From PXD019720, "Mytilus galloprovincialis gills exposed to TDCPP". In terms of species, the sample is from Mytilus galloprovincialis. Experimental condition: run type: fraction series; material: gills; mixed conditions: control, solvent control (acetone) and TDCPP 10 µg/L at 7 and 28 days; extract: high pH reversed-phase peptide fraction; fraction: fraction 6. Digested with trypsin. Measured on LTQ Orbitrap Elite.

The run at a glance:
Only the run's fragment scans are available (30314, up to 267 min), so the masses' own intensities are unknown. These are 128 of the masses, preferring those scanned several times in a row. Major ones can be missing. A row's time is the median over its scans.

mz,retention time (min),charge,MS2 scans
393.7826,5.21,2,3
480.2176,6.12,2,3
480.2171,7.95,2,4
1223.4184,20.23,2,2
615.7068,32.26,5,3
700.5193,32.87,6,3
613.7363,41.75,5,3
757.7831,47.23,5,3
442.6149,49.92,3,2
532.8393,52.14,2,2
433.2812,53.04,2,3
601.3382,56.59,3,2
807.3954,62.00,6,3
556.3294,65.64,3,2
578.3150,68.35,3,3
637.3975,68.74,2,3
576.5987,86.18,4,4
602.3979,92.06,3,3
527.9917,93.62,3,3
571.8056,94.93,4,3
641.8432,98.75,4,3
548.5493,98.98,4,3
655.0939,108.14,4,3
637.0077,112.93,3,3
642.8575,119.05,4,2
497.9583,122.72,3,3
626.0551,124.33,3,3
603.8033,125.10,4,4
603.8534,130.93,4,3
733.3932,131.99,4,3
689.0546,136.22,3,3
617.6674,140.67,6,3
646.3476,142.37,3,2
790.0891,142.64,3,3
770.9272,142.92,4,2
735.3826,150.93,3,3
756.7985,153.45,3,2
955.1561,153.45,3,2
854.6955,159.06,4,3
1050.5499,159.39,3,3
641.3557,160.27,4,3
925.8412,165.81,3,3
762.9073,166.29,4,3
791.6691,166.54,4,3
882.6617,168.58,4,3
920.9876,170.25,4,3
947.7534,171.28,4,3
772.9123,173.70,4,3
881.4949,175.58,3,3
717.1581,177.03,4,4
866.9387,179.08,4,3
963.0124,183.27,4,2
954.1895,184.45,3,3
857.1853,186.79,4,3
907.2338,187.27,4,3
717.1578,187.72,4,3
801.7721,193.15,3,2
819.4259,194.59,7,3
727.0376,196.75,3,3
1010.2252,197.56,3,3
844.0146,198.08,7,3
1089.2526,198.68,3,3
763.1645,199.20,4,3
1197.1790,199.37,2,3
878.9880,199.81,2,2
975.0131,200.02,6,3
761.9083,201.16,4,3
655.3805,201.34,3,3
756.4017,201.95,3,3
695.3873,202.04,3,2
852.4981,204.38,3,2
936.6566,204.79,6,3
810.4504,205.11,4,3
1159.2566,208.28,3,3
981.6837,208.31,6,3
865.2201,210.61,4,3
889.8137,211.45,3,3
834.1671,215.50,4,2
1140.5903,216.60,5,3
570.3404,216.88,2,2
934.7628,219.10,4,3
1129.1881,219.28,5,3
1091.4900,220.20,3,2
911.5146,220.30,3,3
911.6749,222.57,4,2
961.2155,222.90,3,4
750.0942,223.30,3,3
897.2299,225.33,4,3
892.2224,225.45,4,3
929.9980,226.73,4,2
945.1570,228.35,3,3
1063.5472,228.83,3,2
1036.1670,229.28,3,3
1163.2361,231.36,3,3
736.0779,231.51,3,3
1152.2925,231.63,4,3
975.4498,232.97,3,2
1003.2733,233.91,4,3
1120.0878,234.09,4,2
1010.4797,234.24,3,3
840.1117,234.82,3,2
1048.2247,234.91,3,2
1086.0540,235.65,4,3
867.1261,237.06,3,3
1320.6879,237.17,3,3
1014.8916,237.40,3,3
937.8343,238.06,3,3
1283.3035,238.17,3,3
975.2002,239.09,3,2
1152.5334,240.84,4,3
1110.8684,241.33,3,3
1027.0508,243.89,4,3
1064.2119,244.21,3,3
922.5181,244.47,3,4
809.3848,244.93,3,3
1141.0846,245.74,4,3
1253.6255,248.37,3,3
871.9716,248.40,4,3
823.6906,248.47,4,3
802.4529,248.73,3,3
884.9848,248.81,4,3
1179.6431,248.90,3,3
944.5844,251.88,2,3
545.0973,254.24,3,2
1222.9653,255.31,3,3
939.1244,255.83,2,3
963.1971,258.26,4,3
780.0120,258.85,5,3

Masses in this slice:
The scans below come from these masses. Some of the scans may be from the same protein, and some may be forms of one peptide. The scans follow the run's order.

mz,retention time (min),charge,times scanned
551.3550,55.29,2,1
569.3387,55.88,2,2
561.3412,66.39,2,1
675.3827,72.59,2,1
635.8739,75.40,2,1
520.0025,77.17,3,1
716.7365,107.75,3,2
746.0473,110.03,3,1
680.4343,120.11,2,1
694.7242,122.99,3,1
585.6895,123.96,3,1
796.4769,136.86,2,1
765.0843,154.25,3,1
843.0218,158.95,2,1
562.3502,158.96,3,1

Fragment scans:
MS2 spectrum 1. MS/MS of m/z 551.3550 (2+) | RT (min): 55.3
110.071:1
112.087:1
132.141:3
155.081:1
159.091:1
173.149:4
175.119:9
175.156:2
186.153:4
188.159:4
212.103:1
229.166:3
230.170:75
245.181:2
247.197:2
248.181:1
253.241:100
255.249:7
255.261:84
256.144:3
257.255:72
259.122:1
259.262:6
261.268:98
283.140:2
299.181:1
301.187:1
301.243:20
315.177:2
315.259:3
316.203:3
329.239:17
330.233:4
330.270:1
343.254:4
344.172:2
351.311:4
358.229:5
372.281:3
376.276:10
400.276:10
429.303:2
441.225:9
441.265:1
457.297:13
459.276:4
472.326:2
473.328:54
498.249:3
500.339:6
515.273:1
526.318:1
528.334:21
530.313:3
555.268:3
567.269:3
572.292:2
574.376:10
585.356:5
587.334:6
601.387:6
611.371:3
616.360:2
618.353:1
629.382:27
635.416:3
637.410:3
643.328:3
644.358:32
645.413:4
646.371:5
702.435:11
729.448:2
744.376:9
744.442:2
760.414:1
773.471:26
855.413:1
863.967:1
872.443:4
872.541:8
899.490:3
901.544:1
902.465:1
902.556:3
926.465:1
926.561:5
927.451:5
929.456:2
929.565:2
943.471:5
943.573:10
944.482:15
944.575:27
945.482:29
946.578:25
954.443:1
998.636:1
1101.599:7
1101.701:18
Peptide matches:
  (+229.16)-VAGATPK(+229.16)	very strong, 99%
Annotated peaks:
  230.170 intact tag
  473.328 y2
  629.382 b5
  773.471 y6
  528.334 b4
  301.243 a1
  1101.701 precursor
  329.239 b1
  457.297 b3
  702.435 y5
  574.376 y3
  400.276 b2
  376.276 y1
  601.387 a5
  500.339 a4
  645.413 y4
  372.281 a2
  611.371 b5-H2O
  429.303 a3

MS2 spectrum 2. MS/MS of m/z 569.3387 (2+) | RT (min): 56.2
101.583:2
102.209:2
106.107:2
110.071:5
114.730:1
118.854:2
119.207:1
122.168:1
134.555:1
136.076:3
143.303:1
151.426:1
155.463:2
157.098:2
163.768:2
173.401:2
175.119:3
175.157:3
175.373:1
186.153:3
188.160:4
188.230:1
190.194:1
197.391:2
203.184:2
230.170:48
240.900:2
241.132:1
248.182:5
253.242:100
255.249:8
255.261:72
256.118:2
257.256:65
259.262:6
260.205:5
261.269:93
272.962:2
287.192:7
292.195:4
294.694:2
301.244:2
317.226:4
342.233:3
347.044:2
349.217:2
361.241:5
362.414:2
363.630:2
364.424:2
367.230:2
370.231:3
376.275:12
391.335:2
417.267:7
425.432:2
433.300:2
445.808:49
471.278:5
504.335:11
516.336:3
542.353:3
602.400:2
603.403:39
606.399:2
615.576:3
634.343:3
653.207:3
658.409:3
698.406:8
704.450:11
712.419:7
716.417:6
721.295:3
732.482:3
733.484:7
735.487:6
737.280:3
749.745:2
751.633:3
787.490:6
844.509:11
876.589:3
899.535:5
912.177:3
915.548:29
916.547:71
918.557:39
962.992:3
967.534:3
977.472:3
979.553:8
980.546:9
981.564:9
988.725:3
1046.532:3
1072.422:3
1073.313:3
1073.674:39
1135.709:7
Peptide matches:
  (+229.16)-GM(+15.99)SLAGK(+229.16)	weak, 50%
Annotated peaks:
  230.170 intact tag
  376.275 y1
  704.450 y5
  504.335 y3
  698.406 b6-CH4SO
  287.192 b1
  787.490 y6-CH4SO
  370.231 b2-CH4SO
  634.343 b4
  433.300 y2

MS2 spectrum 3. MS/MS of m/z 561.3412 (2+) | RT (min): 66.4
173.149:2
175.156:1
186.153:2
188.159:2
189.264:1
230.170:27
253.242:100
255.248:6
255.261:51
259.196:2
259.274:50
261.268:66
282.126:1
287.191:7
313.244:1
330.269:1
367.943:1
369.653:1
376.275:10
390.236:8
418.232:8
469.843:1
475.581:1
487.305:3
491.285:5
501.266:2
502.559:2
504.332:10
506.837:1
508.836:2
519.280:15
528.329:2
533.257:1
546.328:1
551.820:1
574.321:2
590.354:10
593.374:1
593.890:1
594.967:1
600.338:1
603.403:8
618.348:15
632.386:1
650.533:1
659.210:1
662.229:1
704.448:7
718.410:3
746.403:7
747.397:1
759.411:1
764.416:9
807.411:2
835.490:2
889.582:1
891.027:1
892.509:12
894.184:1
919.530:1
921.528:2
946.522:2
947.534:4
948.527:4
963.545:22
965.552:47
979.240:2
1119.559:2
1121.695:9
Peptide matches: unknown

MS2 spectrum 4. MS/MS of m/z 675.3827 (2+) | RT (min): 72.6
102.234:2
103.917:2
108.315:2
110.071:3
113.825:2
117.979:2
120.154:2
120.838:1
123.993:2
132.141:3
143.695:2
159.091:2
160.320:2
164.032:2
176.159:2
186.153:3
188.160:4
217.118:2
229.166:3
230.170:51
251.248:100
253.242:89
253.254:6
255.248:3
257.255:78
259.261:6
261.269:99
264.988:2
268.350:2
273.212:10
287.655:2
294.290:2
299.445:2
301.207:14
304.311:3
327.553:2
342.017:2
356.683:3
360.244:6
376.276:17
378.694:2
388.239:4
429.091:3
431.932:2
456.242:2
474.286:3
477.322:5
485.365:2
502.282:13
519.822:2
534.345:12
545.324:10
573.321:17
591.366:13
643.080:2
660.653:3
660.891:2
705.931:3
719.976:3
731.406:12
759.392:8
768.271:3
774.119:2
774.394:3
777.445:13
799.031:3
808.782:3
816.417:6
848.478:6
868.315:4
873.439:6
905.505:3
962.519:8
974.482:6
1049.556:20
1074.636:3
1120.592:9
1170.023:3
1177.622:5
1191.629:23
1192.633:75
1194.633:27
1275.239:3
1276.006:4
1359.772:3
Peptide matches:
  (+229.16)-ASGGAWGGTK(+229.16)	very strong, 99%
Annotated peaks:
  230.170 intact tag
  1049.556 y9
  376.276 y1
  573.321 b5
  301.207 b1
  777.445 y5
  502.282 b4
  591.366 y4
  534.345 y3
  731.406 a6
  273.212 a1
  545.324 a5
  759.392 b6
  962.519 y8
  360.244 a2
  816.417 b7
  974.482 b9
  873.439 b8
  848.478 y6
  477.322 y2
  388.239 b2
  474.286 a4
  905.505 y7
  159.091 immonium W

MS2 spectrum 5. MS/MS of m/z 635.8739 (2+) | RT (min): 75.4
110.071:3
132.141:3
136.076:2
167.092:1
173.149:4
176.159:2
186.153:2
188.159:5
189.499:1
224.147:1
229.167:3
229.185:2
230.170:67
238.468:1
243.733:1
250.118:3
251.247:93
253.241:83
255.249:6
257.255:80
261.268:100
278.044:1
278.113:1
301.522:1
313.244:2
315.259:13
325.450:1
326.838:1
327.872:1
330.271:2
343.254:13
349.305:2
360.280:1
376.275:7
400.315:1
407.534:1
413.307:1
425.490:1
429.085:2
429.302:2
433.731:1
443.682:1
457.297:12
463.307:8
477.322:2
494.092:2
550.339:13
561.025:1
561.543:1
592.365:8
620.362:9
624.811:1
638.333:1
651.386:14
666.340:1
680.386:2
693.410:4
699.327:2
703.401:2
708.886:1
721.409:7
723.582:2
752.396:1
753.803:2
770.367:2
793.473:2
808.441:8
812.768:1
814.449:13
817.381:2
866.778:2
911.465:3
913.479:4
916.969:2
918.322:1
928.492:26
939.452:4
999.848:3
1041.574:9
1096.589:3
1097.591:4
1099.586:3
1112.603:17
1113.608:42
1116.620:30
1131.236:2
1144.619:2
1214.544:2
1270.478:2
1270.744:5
Peptide matches:
  (+229.16)-INYTSSK(+229.16)	very strong, 99%
Annotated peaks:
  230.170 intact tag
  928.492 y6
  651.386 y4
  315.259 a1
  343.254 b1
  814.449 y5
  550.339 y3
  457.297 b2
  620.362 b3
  808.441 b5
  592.365 a3
  463.307 y2
  721.409 b4
  376.275 y1
  1270.744 precursor
  693.410 a4
  911.465 y6-NH3
  429.302 a2
  136.076 immonium Y
  703.401 b4-H2O

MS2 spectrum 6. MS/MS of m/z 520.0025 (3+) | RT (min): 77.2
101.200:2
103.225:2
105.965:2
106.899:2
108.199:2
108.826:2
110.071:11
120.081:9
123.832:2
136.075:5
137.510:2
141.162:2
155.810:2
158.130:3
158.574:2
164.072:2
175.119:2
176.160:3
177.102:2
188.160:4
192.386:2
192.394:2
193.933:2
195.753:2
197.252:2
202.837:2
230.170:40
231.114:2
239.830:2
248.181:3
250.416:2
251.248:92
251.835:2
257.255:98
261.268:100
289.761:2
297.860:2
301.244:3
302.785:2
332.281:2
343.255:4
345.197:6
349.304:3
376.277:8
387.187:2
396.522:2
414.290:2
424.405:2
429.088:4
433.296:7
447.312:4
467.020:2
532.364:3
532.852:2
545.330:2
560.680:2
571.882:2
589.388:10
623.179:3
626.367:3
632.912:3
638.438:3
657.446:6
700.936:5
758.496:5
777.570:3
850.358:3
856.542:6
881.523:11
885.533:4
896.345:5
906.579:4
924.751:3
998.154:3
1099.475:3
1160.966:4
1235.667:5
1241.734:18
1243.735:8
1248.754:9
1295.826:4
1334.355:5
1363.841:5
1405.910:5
Peptide matches:
  (+229.16)-DK(+229.16)GPIGVGK(+229.16)	strong, 90%
Annotated peaks:
  230.170 intact tag
  589.388 y4
  376.277 y1
  433.296 y2
  856.542 b4
  345.197 b1
  532.364 y3

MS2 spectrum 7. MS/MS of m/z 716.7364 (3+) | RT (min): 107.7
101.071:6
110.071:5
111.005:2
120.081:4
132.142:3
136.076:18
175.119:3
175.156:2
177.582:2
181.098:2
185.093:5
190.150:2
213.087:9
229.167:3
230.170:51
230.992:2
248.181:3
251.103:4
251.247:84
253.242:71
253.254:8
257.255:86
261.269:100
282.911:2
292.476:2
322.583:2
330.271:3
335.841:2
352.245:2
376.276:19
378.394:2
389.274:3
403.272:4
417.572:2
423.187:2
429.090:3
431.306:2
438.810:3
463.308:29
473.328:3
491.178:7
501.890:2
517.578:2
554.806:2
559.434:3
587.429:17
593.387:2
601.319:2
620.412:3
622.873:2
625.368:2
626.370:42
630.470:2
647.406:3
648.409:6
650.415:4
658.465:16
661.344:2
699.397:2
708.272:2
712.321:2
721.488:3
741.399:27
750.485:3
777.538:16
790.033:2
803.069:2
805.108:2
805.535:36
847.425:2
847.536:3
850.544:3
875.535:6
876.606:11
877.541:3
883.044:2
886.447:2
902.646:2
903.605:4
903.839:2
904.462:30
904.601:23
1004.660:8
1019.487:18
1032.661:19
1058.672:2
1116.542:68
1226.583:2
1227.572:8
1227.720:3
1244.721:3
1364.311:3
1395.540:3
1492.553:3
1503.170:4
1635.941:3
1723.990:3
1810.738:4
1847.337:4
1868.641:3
Peptide matches:
  (+229.16)-K(+229.16)AFVQPDYDYSK(+229.16)	very strong, 99%
Annotated peaks:
  1116.542 y7
  230.170 intact tag
  626.370 y3
  805.535 b3
  904.462 y5
  463.308 y2
  741.399 y4
  904.601 b4
  376.276 y1
  1032.661 b5
  1019.487 y6
  136.076 immonium Y
  587.429 b1
  658.465 b2
  777.538 a3
  876.606 a4
  1004.660 a5
  1227.572 y8-NH3
  491.178 internal-PDYD
  101.071 immonium Q
  120.081 immonium F
  403.272 b3²⁺
  559.434 a1
  1227.720 b7-NH3
  1226.583 y8-H2O
  886.447 y5-H2O
  622.873 b7²⁺
  630.470 a2

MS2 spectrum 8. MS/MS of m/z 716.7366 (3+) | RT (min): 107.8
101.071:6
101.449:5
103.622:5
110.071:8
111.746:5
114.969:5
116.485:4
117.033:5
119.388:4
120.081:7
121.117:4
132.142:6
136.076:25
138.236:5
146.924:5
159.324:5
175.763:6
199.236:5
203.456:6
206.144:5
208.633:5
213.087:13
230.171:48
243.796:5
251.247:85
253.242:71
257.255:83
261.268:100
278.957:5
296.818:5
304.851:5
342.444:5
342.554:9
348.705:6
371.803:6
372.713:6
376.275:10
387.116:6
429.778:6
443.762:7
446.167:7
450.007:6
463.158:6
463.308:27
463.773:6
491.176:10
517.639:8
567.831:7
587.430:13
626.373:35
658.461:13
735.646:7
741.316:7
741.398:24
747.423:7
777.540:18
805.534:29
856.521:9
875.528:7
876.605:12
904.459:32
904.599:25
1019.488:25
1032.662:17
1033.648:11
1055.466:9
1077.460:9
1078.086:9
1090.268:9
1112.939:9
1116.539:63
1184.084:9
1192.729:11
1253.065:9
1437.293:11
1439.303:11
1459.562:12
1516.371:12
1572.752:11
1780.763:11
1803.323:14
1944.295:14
Same precursor as scan 7 and at about the same time. Recurring here: scan 7's b5, y1, y2, y3, y4, y5, y6 and y7.
Peptide matches:
  (+229.16)-K(+229.16)AFVQPDYDYSK(+229.16)	very strong, 99%
Annotated peaks:
  1116.539 y7
  230.171 intact tag
  626.373 y3
  904.459 y5
  805.534 b3
  463.308 y2
  136.076 immonium Y
  1019.488 y6
  904.599 b4
  741.398 y4
  777.540 a3
  1032.662 b5
  587.430 b1
  658.461 b2
  876.605 a4
  376.275 y1
  491.176 internal-PDYD
  120.081 immonium F
  101.071 immonium Q

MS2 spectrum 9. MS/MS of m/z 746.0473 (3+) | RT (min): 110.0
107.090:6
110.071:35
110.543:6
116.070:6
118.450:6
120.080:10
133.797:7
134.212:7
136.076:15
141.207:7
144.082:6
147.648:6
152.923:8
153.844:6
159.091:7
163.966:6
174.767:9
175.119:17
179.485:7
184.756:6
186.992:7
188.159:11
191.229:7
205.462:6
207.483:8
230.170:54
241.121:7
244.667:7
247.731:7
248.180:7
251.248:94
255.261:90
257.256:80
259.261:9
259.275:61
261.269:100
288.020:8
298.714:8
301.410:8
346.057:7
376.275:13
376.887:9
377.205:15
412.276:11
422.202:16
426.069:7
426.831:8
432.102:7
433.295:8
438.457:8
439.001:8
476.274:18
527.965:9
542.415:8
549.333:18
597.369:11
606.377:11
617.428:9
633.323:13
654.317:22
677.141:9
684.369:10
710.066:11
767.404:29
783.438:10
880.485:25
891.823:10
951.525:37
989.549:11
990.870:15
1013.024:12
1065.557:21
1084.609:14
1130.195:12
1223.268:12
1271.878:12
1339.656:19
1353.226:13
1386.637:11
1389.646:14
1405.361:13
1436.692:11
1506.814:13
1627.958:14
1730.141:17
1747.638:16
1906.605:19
Peptide matches:
  (+229.16)-M(+15.99)VHAVDGSENALLSQYTR	very strong, 99%
Annotated peaks:
  230.170 intact tag
  951.525 y8
  110.071 immonium H
  767.404 y6
  880.485 y7
  654.317 y5
  1065.557 y9
  549.333 b3-CH4SO
  476.274 b2
  175.119 y1
  422.202 y3-NH3
  136.076 immonium Y
  377.205 b1
  412.276 b2-CH4SO
  783.438 b5
  684.369 b4

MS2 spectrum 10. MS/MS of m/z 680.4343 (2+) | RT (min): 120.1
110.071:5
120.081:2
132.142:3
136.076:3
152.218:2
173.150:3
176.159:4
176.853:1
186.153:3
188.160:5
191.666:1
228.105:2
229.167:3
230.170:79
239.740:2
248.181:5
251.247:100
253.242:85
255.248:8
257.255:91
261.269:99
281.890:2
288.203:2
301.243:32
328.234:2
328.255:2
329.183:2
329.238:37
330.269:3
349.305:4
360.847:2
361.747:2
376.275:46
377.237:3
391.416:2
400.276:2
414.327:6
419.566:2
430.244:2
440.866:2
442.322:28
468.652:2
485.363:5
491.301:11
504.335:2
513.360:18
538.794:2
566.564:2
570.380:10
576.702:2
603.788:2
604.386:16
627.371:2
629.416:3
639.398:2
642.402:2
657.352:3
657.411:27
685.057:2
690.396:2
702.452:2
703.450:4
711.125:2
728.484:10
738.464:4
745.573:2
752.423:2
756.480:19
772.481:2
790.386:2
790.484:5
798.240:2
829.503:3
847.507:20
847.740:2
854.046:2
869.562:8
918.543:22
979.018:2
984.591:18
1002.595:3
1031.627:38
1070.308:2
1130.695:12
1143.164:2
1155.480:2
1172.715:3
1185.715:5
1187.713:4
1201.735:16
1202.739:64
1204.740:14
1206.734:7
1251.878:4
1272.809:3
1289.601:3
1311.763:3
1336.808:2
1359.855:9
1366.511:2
Peptide matches:
  (+229.16)-VLAGSVIDK(+229.16)	very strong, 99%
Annotated peaks:
  230.170 intact tag
  376.275 y1
  1031.627 y8
  329.238 b1
  301.243 a1
  442.322 b2
  657.411 b5
  918.543 y7
  847.507 y6
  756.480 b6
  984.591 b8
  513.360 b3
  604.386 y3
  491.301 y2
  570.380 b4
  728.484 a6
  1359.855 precursor
  869.562 b7
  414.327 a2
  790.484 y5
  485.363 a3
  703.450 y4
  738.464 b6-H2O
  629.416 a5
  829.503 y6-H2O
  639.398 b5-H2O
  329.183 internal-LAGS
  772.481 y5-H2O

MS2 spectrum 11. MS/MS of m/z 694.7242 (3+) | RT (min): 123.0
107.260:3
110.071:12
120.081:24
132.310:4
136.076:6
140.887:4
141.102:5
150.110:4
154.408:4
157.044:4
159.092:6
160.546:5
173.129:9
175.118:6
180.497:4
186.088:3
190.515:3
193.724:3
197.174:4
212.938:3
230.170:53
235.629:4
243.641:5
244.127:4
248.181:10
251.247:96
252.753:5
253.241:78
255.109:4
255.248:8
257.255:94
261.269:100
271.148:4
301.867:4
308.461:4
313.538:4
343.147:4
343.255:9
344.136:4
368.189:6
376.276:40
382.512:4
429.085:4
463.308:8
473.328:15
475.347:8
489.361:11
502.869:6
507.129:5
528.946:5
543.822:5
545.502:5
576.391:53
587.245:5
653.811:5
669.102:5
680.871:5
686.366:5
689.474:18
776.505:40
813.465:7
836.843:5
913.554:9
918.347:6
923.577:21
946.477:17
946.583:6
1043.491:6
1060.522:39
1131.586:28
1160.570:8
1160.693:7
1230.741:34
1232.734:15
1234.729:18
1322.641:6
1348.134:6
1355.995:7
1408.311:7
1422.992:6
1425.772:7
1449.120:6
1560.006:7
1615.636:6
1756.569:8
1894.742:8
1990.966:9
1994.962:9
Peptide matches:
  (+229.16)-RSETQDNVFSLSLK(+229.16)	very strong, 99%
Annotated peaks:
  230.170 intact tag
  576.391 y3
  376.276 y1
  776.505 y5
  1060.522 b7
  120.081 immonium F
  923.577 y6
  689.474 y4
  946.477 b6
  489.361 y2
  1043.491 b7-NH3
  686.366 b4-NH3

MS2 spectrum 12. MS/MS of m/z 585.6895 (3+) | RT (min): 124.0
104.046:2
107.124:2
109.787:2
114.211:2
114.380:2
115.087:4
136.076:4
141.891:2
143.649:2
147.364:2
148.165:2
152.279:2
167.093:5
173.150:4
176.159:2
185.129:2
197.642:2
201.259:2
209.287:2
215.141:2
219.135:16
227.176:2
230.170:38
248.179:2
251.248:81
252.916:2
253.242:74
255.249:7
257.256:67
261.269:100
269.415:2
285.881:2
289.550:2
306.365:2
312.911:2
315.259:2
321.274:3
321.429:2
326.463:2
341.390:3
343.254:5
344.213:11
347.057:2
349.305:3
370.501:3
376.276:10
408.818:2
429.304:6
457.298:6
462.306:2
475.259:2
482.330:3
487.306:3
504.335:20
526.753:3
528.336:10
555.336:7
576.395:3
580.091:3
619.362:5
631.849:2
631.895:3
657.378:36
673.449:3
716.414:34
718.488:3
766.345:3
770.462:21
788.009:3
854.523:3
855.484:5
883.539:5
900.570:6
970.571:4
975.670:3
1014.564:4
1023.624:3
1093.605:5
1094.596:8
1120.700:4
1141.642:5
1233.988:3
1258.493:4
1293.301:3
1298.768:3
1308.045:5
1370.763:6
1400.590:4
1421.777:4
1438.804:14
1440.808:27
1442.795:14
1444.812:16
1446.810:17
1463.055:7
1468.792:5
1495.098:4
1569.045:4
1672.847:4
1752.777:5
Peptide matches:
  (+229.16)-NIAELLRPDQK(+229.16)	very strong, 99%
Annotated peaks:
  230.170 intact tag
  657.378 b4
  716.414 y4
  770.462 b5
  504.335 y2
  344.213 b1
  376.276 y1
  528.336 b3
  457.298 b2
  429.304 a2
  619.362 y3
  883.539 b6
  855.484 y5-NH3
  1298.768 y9
  487.306 y2-NH3

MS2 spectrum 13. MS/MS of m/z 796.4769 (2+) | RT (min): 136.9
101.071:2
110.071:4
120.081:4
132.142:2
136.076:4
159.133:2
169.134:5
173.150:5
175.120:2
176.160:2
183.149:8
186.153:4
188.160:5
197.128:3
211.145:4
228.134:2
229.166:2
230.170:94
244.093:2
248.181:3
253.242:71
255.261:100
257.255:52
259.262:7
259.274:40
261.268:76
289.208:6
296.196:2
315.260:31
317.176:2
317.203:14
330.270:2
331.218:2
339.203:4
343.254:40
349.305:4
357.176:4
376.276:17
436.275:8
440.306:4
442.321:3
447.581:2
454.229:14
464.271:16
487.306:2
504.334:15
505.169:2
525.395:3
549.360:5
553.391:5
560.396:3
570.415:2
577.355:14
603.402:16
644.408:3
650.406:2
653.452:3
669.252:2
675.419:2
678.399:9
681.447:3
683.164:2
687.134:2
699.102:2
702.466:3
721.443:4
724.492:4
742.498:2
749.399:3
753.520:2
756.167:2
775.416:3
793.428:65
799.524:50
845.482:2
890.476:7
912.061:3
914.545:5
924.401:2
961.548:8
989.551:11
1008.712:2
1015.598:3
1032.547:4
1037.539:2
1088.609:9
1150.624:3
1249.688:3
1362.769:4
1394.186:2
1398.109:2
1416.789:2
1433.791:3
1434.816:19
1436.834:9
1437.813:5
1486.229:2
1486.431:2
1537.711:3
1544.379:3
Peptide matches:
  (+229.16)-SFLTDPVVQK(+229.16)	very strong, 99%
Annotated peaks:
  230.170 intact tag
  793.428 b5
  799.524 y5
  376.276 y1
  464.271 b2
  603.402 y3
  504.334 y2
  577.355 b3
  317.203 b1
  989.551 b7
  1088.609 b8
  678.399 b4
  436.275 a2
  961.548 a7
  890.476 b6
  289.208 a1
  914.545 y6
  549.360 a3
  120.081 immonium F
  1015.598 y7
  775.416 b5-H2O
  702.466 y4
  487.306 y2-NH3
  650.406 a4
  296.196 internal-PVV
  101.071 immonium Q

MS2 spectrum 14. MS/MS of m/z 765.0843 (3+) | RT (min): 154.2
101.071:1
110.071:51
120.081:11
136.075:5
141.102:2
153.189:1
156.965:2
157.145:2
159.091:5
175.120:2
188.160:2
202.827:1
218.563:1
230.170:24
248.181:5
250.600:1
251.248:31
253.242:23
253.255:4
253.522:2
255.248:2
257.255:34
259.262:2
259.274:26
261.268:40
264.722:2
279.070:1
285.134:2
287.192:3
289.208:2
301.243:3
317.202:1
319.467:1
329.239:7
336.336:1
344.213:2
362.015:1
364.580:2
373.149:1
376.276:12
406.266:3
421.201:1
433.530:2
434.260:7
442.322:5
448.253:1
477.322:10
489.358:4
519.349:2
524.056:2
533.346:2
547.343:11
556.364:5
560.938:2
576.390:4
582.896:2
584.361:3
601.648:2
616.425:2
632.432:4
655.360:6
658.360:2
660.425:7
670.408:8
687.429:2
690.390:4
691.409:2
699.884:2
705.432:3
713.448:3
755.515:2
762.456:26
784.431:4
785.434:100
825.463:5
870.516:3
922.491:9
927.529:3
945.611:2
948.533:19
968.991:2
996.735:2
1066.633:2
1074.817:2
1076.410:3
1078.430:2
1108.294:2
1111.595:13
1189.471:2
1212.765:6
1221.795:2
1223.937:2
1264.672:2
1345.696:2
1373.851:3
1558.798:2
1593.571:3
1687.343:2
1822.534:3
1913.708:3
Peptide matches:
  (+229.16)-VINNDHFLYWGEVTK(+229.16)	very strong, 99%
Annotated peaks:
  785.434 b5
  110.071 immonium H
  762.456 y5
  230.170 intact tag
  948.533 y6
  1111.595 y7
  376.276 y1
  120.081 immonium F
  477.322 y2
  922.491 b6
  670.408 b4
  329.239 b1
  556.364 b3
  136.075 immonium Y
  159.091 immonium W
  442.322 b2
  576.390 y3
  705.432 y4
  301.243 a1
  344.213 y4-H2O²⁺
  1345.696 b9
  285.134 internal-HF
  687.429 y4-H2O
  373.149 internal-WGE

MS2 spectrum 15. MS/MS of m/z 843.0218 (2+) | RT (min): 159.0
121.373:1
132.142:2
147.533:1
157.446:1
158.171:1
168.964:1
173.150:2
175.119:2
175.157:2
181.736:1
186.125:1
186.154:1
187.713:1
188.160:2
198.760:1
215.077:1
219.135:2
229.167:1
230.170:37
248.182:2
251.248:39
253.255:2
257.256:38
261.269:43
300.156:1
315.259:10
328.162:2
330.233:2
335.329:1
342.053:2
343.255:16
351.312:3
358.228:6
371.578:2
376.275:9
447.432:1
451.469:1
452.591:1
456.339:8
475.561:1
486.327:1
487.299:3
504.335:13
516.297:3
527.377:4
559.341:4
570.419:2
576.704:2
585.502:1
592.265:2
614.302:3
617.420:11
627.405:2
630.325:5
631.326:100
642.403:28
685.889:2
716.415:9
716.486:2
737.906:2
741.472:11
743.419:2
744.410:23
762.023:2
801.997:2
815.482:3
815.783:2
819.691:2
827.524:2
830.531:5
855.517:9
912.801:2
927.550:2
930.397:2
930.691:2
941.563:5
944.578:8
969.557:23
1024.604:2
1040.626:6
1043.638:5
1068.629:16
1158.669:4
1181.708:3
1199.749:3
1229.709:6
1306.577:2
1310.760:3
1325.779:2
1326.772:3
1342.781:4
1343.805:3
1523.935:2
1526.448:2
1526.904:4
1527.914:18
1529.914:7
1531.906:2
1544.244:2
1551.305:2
Peptide matches:
  (+229.16)-LLADVNNVIQK(+229.16)	very strong, 99%
Annotated peaks:
  230.170 intact tag
  642.403 b4
  969.557 b7
  1068.629 b8
  343.255 b1
  504.335 y2
  617.420 y3
  741.472 b5
  315.259 a1
  376.275 y1
  855.517 b6
  456.339 b2
  944.578 y6
  1040.626 a8
  1229.709 y9
  1043.638 y7
  830.531 y5
  941.563 a7
  527.377 b3
  1342.781 y10
  1158.669 y8
  1181.708 b9
  328.162 internal-VNN
  716.486 y4
  827.524 a6
  927.550 y6-NH3
  300.156 internal-LAD
  486.327 y2-H2O

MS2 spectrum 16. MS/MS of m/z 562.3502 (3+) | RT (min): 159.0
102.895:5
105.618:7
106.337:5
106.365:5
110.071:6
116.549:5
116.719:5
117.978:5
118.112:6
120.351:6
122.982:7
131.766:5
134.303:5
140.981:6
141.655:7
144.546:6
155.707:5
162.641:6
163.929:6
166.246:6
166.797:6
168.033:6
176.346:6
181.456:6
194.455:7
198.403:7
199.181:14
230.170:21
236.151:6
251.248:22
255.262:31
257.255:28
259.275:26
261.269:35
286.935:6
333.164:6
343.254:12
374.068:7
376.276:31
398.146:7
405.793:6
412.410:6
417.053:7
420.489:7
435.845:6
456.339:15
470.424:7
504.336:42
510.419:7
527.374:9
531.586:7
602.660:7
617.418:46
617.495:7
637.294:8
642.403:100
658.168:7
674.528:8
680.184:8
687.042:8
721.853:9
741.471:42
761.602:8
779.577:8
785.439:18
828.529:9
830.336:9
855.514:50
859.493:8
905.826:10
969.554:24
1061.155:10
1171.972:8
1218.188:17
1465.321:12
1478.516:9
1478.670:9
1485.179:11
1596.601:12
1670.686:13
Same neutral mass as scan 15, at another charge and at about the same time. Recurring here: that scan's b3, b4, b5, b6, b7, y1, y2 and y3.
Peptide matches:
  (+229.16)-LLADVNNVIQK(+229.16)	very strong, 99%
Annotated peaks:
  642.403 b4
  855.514 b6
  617.418 y3
  504.336 y2
  741.471 b5
  376.276 y1
  969.554 b7
  230.170 intact tag
  456.339 b2
  343.254 b1
  527.374 b3

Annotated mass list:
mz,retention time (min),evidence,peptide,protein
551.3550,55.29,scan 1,(+229.16)-VAGATPK(+229.16),Kynurenine---oxoglutarate transaminase / cysteine-S-conjugate beta-lyase / glutamine (A0A8B6CIR3)
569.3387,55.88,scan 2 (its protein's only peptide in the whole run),(+229.16)-GM(+15.99)SLAGK(+229.16) (only a guess),"Uncharacterized protein (A0A8B6H5R4), if the peptide is right (rests on one peptide)"
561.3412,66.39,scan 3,unknown,-
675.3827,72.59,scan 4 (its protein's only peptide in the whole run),(+229.16)-ASGGAWGGTK(+229.16),Uncharacterized protein (A0A8B6CSW2) (rests on one peptide)
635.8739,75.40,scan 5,(+229.16)-INYTSSK(+229.16),MAGUK p55 subfamily member 6 (A0A8B6DCW7)
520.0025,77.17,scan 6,(+229.16)-DK(+229.16)GPIGVGK(+229.16),Rho GTPase-activating protein 5 (A0A8B6EHE7)
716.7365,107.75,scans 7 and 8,(+229.16)-K(+229.16)AFVQPDYDYSK(+229.16),MAGUK p55 subfamily member 6 (A0A8B6DCW7)
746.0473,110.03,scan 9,(+229.16)-M(+15.99)VHAVDGSENALLSQYTR,Kynurenine---oxoglutarate transaminase / cysteine-S-conjugate beta-lyase / glutamine (A0A8B6CIR3)
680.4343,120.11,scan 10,(+229.16)-VLAGSVIDK(+229.16),MAGUK p55 subfamily member 6 (A0A8B6DCW7)
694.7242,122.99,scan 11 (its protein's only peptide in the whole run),(+229.16)-RSETQDNVFSLSLK(+229.16),SH2 domain-containing protein (A0A8B6ETC0) (rests on one peptide)
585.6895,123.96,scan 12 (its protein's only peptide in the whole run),(+229.16)-NIAELLRPDQK(+229.16),NAD-dependent epimerase/dehydratase domain-containing protein (A0A8B6CYG5) (rests on one peptide)
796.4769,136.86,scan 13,(+229.16)-SFLTDPVVQK(+229.16),MAGUK p55 subfamily member 6 (A0A8B6DCW7)
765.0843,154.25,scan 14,(+229.16)-VINNDHFLYWGEVTK(+229.16),Rho GTPase-activating protein 5 (A0A8B6EHE7)
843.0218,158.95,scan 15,(+229.16)-LLADVNNVIQK(+229.16),MAGUK p55 subfamily member 6 (A0A8B6DCW7)
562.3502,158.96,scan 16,(+229.16)-LLADVNNVIQK(+229.16),MAGUK p55 subfamily member 6 (A0A8B6DCW7)

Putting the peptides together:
- Scans 1 and 9: 2 peptides of Kynurenine---oxoglutarate transaminase / cysteine-S-conjugate beta-lyase / glutamine (MGAL_10B066677, A0A8B6CIR3). These scans cover residues 126-143 and 212-218 of its 496 residues.
- Scans 5, 7, 8, 10, 13, 15 and 16: 5 peptides of MAGUK p55 subfamily member 6 (MGAL_10B005294, A0A8B6DCW7). These scans cover residues 42-51, 75-85, 174-182, 302-313 and 328-334 of its 569 residues.
- Scans 6 and 14: 2 peptides of Rho GTPase-activating protein 5 (MGAL_10B048905, A0A8B6EHE7). These scans cover residues 23-31 and 63-77 of its 1518 residues.